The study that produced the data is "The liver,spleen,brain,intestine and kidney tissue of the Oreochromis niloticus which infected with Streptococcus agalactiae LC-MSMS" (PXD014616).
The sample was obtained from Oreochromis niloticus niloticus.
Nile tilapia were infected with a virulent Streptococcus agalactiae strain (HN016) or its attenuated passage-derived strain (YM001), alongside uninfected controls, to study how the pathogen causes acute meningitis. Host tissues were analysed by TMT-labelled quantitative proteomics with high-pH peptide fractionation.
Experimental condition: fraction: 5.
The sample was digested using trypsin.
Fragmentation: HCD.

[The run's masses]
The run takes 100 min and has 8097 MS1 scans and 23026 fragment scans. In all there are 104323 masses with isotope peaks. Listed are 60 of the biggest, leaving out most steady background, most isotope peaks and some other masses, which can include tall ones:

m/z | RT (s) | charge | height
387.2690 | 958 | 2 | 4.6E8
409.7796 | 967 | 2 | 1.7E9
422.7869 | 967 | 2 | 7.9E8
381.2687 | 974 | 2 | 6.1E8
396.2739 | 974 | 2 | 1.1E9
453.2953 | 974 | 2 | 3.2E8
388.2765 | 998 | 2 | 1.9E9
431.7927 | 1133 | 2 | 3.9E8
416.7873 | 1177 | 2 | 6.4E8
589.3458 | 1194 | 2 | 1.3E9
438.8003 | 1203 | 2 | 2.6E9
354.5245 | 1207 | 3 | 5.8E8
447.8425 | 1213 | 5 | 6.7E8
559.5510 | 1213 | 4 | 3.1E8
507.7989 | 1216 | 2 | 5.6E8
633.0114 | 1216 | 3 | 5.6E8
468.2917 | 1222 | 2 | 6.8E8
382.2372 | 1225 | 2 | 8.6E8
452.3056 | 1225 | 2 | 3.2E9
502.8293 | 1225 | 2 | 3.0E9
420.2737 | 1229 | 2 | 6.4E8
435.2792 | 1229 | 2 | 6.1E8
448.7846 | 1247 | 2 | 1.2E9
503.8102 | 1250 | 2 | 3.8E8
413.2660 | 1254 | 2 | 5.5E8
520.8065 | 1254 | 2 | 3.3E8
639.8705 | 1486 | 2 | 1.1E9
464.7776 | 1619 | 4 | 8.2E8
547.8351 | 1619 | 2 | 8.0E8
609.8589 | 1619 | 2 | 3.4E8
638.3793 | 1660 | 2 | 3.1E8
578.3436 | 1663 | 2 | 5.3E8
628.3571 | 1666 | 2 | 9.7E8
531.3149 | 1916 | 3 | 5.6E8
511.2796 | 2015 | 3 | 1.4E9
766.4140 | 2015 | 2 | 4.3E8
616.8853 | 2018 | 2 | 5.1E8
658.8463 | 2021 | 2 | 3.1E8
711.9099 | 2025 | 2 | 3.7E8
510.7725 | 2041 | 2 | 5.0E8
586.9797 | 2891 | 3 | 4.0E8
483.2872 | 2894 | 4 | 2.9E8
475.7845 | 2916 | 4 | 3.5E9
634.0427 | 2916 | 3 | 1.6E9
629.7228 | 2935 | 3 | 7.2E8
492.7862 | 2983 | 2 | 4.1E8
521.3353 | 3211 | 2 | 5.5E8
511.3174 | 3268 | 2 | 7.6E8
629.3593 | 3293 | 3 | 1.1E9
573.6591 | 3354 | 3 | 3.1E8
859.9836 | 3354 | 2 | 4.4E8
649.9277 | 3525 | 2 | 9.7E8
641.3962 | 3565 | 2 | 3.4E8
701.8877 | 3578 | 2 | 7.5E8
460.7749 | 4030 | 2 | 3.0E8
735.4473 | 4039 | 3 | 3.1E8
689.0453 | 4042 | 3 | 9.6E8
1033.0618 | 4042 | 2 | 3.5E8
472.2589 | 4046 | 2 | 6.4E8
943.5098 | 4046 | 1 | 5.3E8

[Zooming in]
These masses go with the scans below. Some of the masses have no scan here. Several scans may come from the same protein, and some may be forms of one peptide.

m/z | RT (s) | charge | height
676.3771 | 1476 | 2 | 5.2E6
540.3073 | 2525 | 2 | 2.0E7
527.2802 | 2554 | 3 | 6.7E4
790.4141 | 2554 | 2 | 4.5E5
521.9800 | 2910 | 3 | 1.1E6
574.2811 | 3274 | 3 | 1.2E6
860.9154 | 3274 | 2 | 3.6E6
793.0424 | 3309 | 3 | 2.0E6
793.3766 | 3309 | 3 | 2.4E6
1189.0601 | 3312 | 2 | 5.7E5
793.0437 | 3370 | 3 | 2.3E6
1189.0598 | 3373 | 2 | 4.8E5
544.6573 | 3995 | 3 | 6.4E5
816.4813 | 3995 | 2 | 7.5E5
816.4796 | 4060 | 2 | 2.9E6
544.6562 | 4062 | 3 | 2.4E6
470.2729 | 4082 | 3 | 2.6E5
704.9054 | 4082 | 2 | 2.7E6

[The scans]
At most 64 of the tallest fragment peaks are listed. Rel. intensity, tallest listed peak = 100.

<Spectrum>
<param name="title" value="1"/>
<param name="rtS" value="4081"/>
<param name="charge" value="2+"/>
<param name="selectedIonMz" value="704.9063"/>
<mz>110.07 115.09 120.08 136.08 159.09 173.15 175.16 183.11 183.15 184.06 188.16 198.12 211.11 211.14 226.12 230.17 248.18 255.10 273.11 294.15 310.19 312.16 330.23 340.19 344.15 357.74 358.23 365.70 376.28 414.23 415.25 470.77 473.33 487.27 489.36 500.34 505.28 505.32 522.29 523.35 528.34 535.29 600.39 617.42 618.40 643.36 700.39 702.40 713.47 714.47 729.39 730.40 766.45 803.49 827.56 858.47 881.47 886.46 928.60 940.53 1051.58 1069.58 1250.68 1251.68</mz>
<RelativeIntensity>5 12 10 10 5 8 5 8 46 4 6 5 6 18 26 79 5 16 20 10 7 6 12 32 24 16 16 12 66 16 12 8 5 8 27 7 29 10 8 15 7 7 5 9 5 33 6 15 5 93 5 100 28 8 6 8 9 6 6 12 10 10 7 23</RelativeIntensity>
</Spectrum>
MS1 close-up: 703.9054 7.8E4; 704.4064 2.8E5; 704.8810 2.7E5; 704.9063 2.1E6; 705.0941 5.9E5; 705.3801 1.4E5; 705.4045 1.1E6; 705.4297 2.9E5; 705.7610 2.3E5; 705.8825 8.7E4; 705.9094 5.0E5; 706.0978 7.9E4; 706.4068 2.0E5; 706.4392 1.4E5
Peaks accounted for: 376.28 is y1 | 523.35 is y2 | 766.45 is y4 | 881.47 is y5 | 1051.58 is y7 | 358.23 is b1 | 415.25 is b2 | 528.34 is b3 | 643.36 is b4 | 700.39 is b5 | 886.46 is b6 | 330.23 is a1 | 500.34 is a3 | 858.47 is a6 | 120.08 is Imm-F | 159.09 is Imm-W | 230.17 is intact tag
Hits:
1) [TMT6plex]-QGIDGWFK[TMT6plex]	99%

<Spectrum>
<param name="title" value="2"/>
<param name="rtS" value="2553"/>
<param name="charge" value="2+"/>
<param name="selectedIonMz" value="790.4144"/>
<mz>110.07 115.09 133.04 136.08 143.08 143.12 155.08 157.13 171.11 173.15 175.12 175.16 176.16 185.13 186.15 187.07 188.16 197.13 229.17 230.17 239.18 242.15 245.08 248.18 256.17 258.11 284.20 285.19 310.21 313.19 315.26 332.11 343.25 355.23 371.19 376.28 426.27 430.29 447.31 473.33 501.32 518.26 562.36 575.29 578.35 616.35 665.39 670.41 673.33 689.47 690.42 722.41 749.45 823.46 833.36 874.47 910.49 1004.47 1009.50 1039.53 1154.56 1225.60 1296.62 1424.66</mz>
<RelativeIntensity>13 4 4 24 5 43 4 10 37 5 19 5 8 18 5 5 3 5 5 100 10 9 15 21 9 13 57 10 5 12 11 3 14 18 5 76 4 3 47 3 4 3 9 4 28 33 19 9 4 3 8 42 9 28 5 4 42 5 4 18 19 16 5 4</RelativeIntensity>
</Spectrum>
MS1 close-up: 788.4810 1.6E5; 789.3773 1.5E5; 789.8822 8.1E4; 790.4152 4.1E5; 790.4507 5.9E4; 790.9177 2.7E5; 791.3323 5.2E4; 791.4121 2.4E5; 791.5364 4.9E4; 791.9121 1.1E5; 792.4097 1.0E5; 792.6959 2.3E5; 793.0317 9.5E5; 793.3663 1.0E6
Peaks accounted for: 376.28 is y1 | 447.31 is y2 | 578.35 is y3 | 665.39 is y4 | 722.41 is y5 | 823.46 is y6 | 910.49 is y7 | 1039.53 is y8 | 1154.56 is y9 | 1225.60 is y10 | 1296.62 is y11 | 171.11 is b2 | 284.20 is b3 | 355.23 is b4 | 426.27 is b5 | 430.29 is y2-NH3 | 143.12 is a2 | 115.09 is internal AA-CO | 143.08 is internal AA | 157.13 is internal LA-CO | 185.13 is internal LA | 187.07 is internal AD | 245.08 is internal DE | 256.17 is internal LAA | 258.11 is internal AAD | 332.11 is internal DES | 371.19 is internal LAAD | 230.17 is intact tag
Hits:
1) GILAADESTGSMAK[TMT6plex]	99%

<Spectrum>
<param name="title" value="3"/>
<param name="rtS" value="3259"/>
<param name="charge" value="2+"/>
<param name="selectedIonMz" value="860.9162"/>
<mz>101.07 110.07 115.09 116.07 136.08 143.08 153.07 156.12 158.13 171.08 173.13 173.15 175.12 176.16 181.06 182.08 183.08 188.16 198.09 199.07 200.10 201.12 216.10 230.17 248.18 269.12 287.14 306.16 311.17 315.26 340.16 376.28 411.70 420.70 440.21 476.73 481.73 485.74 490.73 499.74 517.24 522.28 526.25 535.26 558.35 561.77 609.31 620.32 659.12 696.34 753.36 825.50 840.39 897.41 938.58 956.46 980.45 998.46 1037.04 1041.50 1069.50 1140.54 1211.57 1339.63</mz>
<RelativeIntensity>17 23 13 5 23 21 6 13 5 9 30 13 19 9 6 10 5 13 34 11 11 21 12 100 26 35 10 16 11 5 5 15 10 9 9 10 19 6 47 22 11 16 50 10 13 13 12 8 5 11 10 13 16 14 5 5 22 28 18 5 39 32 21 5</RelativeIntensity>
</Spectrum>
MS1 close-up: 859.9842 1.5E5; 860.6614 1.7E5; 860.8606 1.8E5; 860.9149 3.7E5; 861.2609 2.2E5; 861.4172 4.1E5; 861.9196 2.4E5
Peaks accounted for: 182.08 is y1 | 522.28 is b2 | 609.31 is b3 | 696.34 is b4 | 753.36 is b5 | 840.39 is b6 | 897.41 is b7 | 998.46 is b8 | 1069.50 is b9 | 1140.54 is b10 | 1211.57 is b11 | 1339.63 is b12 | 980.45 is b8-H2O | 1041.50 is a9 | 269.12 is internal AQS-H2O | 287.14 is internal AQS | 101.07 is Imm-Q | 136.08 is Imm-Y | 230.17 is intact tag
Hits:
1) [TMT6plex]-YESSGSGTAAAQSLY	99%

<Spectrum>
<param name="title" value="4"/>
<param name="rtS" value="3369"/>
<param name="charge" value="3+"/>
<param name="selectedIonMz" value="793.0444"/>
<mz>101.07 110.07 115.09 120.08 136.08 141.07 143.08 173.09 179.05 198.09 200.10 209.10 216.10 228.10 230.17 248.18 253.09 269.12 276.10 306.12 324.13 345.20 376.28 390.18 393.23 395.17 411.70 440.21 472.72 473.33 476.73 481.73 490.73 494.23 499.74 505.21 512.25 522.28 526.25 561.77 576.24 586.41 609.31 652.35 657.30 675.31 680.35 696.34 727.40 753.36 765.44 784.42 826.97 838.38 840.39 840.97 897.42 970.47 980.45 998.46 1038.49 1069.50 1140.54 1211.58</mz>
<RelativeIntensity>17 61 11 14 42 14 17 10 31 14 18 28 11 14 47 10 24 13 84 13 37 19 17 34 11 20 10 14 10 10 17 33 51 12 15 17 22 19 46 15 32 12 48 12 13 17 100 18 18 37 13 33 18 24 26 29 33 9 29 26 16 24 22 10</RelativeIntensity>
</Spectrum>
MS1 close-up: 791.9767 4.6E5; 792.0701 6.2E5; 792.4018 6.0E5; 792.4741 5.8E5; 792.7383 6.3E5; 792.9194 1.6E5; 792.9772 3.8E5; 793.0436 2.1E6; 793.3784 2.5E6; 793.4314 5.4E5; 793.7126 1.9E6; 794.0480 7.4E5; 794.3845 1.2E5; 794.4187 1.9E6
Compared with scan 3, this peptide measures about 656.29 Da heavier. Recurring here: scan 3's b4, b5, b6, b7, b8, b9, b10 and b11. Moved by the same mass: scan 3's y1 to 838.38 (y7 here).
Peaks accounted for: 390.18 is y3 | 505.21 is y4 | 576.24 is y5 | 675.31 is y6 | 838.38 is y7 | 1038.49 is y9 | 393.23 is b1 | 522.28 is b2 | 609.31 is b3 | 696.34 is b4 | 753.36 is b5 | 840.39 is b6 | 897.42 is b7 | 998.46 is b8 | 1069.50 is b9 | 1140.54 is b10 | 1211.58 is b11 | 980.45 is b8-H2O | 970.47 is a8 | 324.13 is internal AN[Deamidated]H | 395.17 is internal AN[Deamidated]HA | 101.07 is Imm-Q | 110.07 is Imm-H | 136.08 is Imm-Y | 230.17 is intact tag
Hits:
1) [TMT6plex]-YESSGSGTAAAQSLYVAN[Deamidated]HAY	99%

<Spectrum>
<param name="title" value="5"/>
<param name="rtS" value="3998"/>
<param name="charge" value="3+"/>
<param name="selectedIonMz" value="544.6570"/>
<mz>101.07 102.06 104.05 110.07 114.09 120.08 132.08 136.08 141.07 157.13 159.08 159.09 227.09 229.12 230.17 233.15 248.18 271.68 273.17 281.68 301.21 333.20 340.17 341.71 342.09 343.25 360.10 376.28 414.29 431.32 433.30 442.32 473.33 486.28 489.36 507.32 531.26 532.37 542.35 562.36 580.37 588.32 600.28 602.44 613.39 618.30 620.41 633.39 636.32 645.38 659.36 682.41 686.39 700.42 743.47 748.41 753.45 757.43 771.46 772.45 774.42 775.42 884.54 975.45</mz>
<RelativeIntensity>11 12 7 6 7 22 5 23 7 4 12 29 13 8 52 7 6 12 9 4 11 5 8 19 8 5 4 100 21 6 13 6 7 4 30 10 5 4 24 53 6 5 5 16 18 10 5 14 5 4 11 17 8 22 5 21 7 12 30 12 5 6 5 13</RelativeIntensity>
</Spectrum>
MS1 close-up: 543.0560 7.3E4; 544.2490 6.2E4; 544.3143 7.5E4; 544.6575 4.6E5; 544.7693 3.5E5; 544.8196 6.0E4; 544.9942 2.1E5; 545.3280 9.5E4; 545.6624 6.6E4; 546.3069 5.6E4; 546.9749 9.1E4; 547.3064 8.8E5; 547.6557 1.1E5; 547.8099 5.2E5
Peaks accounted for: 376.28 is y1 | 562.36 is y2 | 281.68 is y2(2+) | 633.39 is y3 | 748.41 is y4 | 301.21 is b1 | 414.29 is b2 | 542.35 is b3 | 613.39 is b4 | 700.42 is b5 | 771.46 is b6 | 884.54 is b7 | 273.17 is y2-NH3(2+) | 682.41 is b5-H2O | 753.45 is b6-H2O | 141.07 is internal AS-H2O | 159.08 is internal AS | 229.12 is internal LN[Deamidated] | 101.07 is Imm-Q | 159.09 is Imm-W | 230.17 is intact tag
Hits:
1) [TMT6plex]-ALQASALN[Deamidated]AWK[TMT6plex]	99%

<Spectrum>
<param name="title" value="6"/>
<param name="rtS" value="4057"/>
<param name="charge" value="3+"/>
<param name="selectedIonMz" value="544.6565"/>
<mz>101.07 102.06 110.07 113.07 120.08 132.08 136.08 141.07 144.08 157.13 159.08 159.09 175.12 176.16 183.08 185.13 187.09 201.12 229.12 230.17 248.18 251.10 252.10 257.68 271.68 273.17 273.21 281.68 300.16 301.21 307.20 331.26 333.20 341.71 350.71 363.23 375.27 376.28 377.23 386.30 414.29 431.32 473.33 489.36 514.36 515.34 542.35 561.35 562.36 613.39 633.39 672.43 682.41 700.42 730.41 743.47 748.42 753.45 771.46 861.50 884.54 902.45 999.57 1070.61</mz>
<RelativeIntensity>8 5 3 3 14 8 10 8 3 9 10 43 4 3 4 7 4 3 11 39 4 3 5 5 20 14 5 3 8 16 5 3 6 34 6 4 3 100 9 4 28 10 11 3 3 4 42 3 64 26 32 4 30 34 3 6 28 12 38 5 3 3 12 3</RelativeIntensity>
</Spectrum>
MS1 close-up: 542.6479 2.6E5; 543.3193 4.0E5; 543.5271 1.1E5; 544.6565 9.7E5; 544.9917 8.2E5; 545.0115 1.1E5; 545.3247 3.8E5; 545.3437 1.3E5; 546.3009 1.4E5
The same precursor as scan 5. Recurring here: scan 5's b5, b6, b7, y1, y2, y2(2+), y3 and y4.
Peaks accounted for: 376.28 is y1 | 562.36 is y2 | 281.68 is y2(2+) | 633.39 is y3 | 748.42 is y4 | 861.50 is y5 | 301.21 is b1 | 414.29 is b2 | 542.35 is b3 | 613.39 is b4 | 700.42 is b5 | 771.46 is b6 | 884.54 is b7 | 999.57 is b8 | 1070.61 is b9 | 273.17 is y2-NH3(2+) | 730.41 is y4-H2O | 682.41 is b5-H2O | 753.45 is b6-H2O | 273.21 is a1 | 386.30 is a2 | 514.36 is a3 | 672.43 is a5 | 743.47 is a6 | 141.07 is internal AS-H2O | 157.13 is internal AL-CO | 159.08 is internal AS | 185.13 is internal AL | 201.12 is internal LN[Deamidated]-CO | 229.12 is internal LN[Deamidated] | 300.16 is internal ALN[Deamidated] | 101.07 is Imm-Q | 159.09 is Imm-W | 230.17 is intact tag
Hits:
1) [TMT6plex]-ALQASALN[Deamidated]AWK[TMT6plex]	99%

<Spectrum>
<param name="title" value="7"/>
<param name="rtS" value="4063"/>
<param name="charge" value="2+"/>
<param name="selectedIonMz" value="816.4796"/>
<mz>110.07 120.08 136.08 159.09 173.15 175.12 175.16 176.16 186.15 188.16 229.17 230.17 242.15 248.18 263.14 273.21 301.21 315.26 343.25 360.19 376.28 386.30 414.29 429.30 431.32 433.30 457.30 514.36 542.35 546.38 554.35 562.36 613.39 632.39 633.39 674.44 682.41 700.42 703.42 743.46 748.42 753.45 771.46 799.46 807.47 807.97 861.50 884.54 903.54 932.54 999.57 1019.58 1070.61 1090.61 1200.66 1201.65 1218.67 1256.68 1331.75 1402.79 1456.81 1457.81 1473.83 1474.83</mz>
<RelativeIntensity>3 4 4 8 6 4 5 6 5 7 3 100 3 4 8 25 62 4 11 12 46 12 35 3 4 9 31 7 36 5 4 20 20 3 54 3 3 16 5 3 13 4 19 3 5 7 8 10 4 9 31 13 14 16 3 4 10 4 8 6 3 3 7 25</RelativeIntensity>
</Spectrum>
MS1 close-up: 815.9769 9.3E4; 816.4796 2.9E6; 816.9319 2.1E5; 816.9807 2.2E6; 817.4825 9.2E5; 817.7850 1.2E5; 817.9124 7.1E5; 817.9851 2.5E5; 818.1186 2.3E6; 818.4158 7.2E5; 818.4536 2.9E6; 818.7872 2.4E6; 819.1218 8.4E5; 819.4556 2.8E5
Same neutral mass as scan 6, at another charge and at about the same time. The peaks in common include scan 6's b7, b8, b9, y1, y2, y3, y4 and y5.
Peaks accounted for: 376.28 is y1 | 562.36 is y2 | 633.39 is y3 | 748.42 is y4 | 861.50 is y5 | 932.54 is y6 | 1019.58 is y7 | 1090.61 is y8 | 1218.67 is y9 | 1331.75 is y10 | 301.21 is b1 | 414.29 is b2 | 542.35 is b3 | 613.39 is b4 | 700.42 is b5 | 771.46 is b6 | 884.54 is b7 | 999.57 is b8 | 1070.61 is b9 | 1256.68 is b10 | 1200.66 is y9-H2O | 1201.65 is y9-NH3 | 682.41 is b5-H2O | 753.45 is b6-H2O | 273.21 is a1 | 386.30 is a2 | 514.36 is a3 | 743.46 is a6 | 807.47 is p-H2O(2+) | 807.97 is p-NH3(2+) | 242.15 is internal LQ | 159.09 is Imm-W | 230.17 is intact tag
Hits:
1) [TMT6plex]-ALQASALN[Deamidated]AWK[TMT6plex]	99%

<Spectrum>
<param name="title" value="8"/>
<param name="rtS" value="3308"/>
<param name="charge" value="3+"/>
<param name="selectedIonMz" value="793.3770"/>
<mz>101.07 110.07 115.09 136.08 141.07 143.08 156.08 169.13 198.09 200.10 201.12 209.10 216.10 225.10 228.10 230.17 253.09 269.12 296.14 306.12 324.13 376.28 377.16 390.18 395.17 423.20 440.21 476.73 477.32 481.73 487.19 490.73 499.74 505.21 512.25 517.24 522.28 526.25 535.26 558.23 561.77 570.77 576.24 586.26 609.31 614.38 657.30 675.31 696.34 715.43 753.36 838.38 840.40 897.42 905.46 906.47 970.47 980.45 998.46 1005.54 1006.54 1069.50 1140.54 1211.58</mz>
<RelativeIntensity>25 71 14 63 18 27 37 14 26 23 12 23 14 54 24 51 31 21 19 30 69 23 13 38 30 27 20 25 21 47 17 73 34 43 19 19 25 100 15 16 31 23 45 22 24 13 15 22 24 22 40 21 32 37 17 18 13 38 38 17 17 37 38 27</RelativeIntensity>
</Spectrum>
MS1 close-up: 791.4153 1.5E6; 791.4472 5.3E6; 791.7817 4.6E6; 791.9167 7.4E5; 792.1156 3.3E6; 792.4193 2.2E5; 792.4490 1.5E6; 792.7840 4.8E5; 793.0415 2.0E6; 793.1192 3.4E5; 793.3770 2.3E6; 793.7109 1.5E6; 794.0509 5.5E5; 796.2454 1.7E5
Peaks accounted for: 390.18 is y3 | 505.21 is y4 | 576.24 is y5 | 675.31 is y6 | 838.38 is y7 | 522.28 is b2 | 609.31 is b3 | 696.34 is b4 | 753.36 is b5 | 840.40 is b6 | 897.42 is b7 | 998.46 is b8 | 1069.50 is b9 | 1140.54 is b10 | 1211.58 is b11 | 487.19 is y4-H2O | 980.45 is b8-H2O | 970.47 is a8 | 324.13 is internal AN[Deamidated]H | 395.17 is internal AN[Deamidated]HA | 423.20 is internal VAN[Deamidated]H | 101.07 is Imm-Q | 110.07 is Imm-H | 136.08 is Imm-Y | 230.17 is intact tag
Hits:
1) [TMT6plex]-YESSGSGTAAAQSLYVAN[Deamidated]HAY via the M+1 peak	90%

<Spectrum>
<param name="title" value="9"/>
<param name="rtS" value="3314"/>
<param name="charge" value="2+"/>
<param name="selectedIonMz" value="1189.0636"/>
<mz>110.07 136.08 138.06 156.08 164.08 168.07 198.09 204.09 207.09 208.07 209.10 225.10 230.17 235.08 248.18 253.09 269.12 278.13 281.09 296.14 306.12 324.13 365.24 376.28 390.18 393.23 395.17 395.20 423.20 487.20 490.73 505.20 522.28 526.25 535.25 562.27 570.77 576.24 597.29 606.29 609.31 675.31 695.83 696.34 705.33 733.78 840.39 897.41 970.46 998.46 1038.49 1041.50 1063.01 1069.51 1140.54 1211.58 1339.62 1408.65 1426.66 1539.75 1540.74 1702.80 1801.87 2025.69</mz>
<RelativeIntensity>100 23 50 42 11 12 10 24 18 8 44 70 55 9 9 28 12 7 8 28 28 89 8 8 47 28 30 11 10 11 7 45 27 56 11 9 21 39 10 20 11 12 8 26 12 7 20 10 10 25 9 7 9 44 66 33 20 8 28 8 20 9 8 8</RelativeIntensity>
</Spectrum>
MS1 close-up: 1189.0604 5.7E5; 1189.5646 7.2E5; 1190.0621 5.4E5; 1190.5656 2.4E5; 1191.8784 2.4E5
The same neutral mass as scan 4, at another charge. Shared peaks include scan 4's b9, b10, b11, y3, y4, y5, y6 and y9.
Peaks accounted for: 390.18 is y3 | 505.20 is y4 | 576.24 is y5 | 675.31 is y6 | 1038.49 is y9 | 393.23 is b1 | 522.28 is b2 | 609.31 is b3 | 696.34 is b4 | 840.39 is b6 | 897.41 is b7 | 998.46 is b8 | 1069.51 is b9 | 1140.54 is b10 | 1211.58 is b11 | 1339.62 is b12 | 1426.66 is b13 | 1539.75 is b14 | 1702.80 is b15 | 1801.87 is b16 | 1063.01 is b19(2+) | 487.20 is y4-H2O | 1408.65 is b13-H2O | 365.24 is a1 | 970.46 is a8 | 1041.50 is a9 | 209.10 is internal HA | 225.10 is internal N[Deamidated]H-CO | 253.09 is internal N[Deamidated]H | 324.13 is internal AN[Deamidated]H | 395.17 is internal AN[Deamidated]HA | 423.20 is internal VAN[Deamidated]H | 110.07 is Imm-H | 136.08 is Imm-Y | 230.17 is intact tag
Hits:
1) [TMT6plex]-YESSGSGTAAAQSLYVAN[Deamidated]HAY	99%

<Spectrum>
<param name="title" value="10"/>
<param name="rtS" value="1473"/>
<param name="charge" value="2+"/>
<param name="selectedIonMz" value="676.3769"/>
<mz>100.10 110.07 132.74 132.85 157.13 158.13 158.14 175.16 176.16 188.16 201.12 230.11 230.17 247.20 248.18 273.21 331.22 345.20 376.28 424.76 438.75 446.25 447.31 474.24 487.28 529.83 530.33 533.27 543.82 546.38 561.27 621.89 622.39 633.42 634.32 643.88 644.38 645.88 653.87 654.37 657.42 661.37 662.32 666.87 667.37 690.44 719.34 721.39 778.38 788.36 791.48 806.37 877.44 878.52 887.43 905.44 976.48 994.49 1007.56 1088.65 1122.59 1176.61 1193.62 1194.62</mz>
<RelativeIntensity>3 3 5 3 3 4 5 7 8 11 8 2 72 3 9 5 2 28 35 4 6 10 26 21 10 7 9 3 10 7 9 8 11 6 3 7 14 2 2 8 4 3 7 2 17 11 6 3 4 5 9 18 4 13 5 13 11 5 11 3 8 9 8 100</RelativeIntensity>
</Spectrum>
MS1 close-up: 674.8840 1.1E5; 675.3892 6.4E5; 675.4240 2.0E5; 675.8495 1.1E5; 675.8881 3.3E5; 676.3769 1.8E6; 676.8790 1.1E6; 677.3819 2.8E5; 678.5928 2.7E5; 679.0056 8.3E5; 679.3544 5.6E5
Peaks accounted for: 376.28 is y1 | 447.31 is y2 | 546.38 is y3 | 633.42 is y4 | 690.44 is y5 | 791.48 is y6 | 878.52 is y7 | 1007.56 is y8 | 345.20 is b1 | 474.24 is b2 | 561.27 is b3 | 662.32 is b4 | 719.34 is b5 | 806.37 is b6 | 905.44 is b7 | 976.48 is b8 | 788.36 is b6-H2O | 887.43 is b7-H2O | 446.25 is a2 | 533.27 is a3 | 778.38 is a6 | 667.37 is p-H2O(2+) | 230.17 is intact tag
Hits:
1) [TMT6plex]-DESTGSVAK[TMT6plex]	99%

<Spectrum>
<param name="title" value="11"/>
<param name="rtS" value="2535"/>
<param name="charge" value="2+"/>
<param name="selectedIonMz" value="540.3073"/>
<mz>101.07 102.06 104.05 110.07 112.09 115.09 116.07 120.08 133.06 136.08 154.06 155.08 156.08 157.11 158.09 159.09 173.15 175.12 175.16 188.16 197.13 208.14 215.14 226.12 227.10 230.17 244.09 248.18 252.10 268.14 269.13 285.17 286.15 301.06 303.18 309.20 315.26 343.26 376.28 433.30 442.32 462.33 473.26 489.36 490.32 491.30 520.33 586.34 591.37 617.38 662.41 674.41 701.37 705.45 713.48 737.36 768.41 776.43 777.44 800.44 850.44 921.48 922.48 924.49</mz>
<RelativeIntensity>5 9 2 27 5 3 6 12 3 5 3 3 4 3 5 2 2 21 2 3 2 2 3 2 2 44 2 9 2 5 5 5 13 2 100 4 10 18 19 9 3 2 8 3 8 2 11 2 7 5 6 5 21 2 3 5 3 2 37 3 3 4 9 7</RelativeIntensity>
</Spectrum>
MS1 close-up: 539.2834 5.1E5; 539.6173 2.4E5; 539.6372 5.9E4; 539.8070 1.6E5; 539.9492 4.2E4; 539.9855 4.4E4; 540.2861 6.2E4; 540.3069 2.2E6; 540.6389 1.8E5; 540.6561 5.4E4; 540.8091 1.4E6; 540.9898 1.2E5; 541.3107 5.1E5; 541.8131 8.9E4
Peaks accounted for: 175.12 is y1 | 303.18 is y2 | 737.36 is y6 | 343.26 is b1 | 490.32 is b2 | 591.37 is b3 | 662.41 is b4 | 777.44 is b5 | 157.11 is y1-H2O | 158.09 is y1-NH3 | 285.17 is y2-H2O | 286.15 is y2-NH3 | 315.26 is a1 | 462.33 is a2 | 244.09 is internal DQ | 101.07 is Imm-Q | 112.09 is Imm-R-NH3 | 120.08 is Imm-F | 230.17 is intact tag
Hits:
1) [TMT6plex]-LFTADQR	99%

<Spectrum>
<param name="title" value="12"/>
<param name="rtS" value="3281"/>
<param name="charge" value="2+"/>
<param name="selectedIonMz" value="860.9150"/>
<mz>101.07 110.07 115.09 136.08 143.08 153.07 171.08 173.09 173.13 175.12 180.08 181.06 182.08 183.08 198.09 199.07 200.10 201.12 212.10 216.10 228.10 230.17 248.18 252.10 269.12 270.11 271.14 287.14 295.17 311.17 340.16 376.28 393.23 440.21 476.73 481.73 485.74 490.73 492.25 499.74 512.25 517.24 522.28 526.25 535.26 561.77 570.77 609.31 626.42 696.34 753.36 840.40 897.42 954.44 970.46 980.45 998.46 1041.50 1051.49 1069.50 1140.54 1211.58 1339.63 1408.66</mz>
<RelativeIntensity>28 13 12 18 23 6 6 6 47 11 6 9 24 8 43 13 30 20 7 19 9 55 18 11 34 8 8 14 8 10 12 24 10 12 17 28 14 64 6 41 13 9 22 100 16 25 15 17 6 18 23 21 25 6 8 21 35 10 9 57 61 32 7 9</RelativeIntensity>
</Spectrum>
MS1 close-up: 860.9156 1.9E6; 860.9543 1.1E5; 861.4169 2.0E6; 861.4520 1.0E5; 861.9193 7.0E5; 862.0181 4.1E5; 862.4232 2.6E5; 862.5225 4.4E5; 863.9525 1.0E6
The same precursor as scan 3 and at about the same time. The peaks in common include scan 3's b6, b7, b8, b9, b10, b11, b12 and y1.
Peaks accounted for: 182.08 is y1 | 295.17 is y2 | 393.23 is b1 | 522.28 is b2 | 609.31 is b3 | 696.34 is b4 | 753.36 is b5 | 840.40 is b6 | 897.42 is b7 | 998.46 is b8 | 1069.50 is b9 | 1140.54 is b10 | 1211.58 is b11 | 1339.63 is b12 | 492.25 is y4-H2O | 980.45 is b8-H2O | 1051.49 is b9-H2O | 1408.66 is b13-H2O | 970.46 is a8 | 1041.50 is a9 | 269.12 is internal AQS-H2O | 271.14 is internal AAQ | 287.14 is internal AQS | 101.07 is Imm-Q | 136.08 is Imm-Y | 230.17 is intact tag
Hits:
1) [TMT6plex]-YESSGSGTAAAQSLY	99%

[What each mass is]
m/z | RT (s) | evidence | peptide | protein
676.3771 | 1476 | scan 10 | [TMT6plex]-DESTGSVAK[TMT6plex] | a variant or close relative of ALDOC
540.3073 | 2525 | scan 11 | [TMT6plex]-LFTADQR | ALDOC
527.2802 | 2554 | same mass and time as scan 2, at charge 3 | GILAADESTGSMAK[TMT6plex] | ALDOC
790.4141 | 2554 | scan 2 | GILAADESTGSMAK[TMT6plex] | ALDOC
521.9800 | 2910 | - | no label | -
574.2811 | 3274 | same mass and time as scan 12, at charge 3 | [TMT6plex]-YESSGSGTAAAQSLY | ALDOC
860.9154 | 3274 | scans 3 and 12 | [TMT6plex]-YESSGSGTAAAQSLY | ALDOC
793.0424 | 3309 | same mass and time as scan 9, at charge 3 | [TMT6plex]-YESSGSGTAAAQSLYVAN[Deamidated]HAY | ALDOC
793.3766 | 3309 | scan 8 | [TMT6plex]-YESSGSGTAAAQSLYVAN[Deamidated]HAY via the M+1 peak | ALDOC
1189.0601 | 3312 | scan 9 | [TMT6plex]-YESSGSGTAAAQSLYVAN[Deamidated]HAY | ALDOC
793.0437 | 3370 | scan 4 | [TMT6plex]-YESSGSGTAAAQSLYVAN[Deamidated]HAY | ALDOC
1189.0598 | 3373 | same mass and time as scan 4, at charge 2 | [TMT6plex]-YESSGSGTAAAQSLYVAN[Deamidated]HAY | ALDOC
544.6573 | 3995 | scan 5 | [TMT6plex]-ALQASALN[Deamidated]AWK[TMT6plex] | ALDOC
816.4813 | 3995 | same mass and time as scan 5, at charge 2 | [TMT6plex]-ALQASALN[Deamidated]AWK[TMT6plex] | ALDOC
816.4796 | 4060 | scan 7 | [TMT6plex]-ALQASALN[Deamidated]AWK[TMT6plex] | ALDOC
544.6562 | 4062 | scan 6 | [TMT6plex]-ALQASALN[Deamidated]AWK[TMT6plex] | ALDOC
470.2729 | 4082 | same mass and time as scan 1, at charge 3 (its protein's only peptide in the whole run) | [TMT6plex]-QGIDGWFK[TMT6plex] | PRKCB (rests on one peptide)
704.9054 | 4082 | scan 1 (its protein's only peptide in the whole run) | [TMT6plex]-QGIDGWFK[TMT6plex] | PRKCB (rests on one peptide)

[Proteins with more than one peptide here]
- Scans 2, 3, 4, 5, 6, 7, 8, 9, 10, 11 and 12: 6 peptides of Fructose-bisphosphate aldolase (ALDOC, A0A669BD16) or of its close relatives.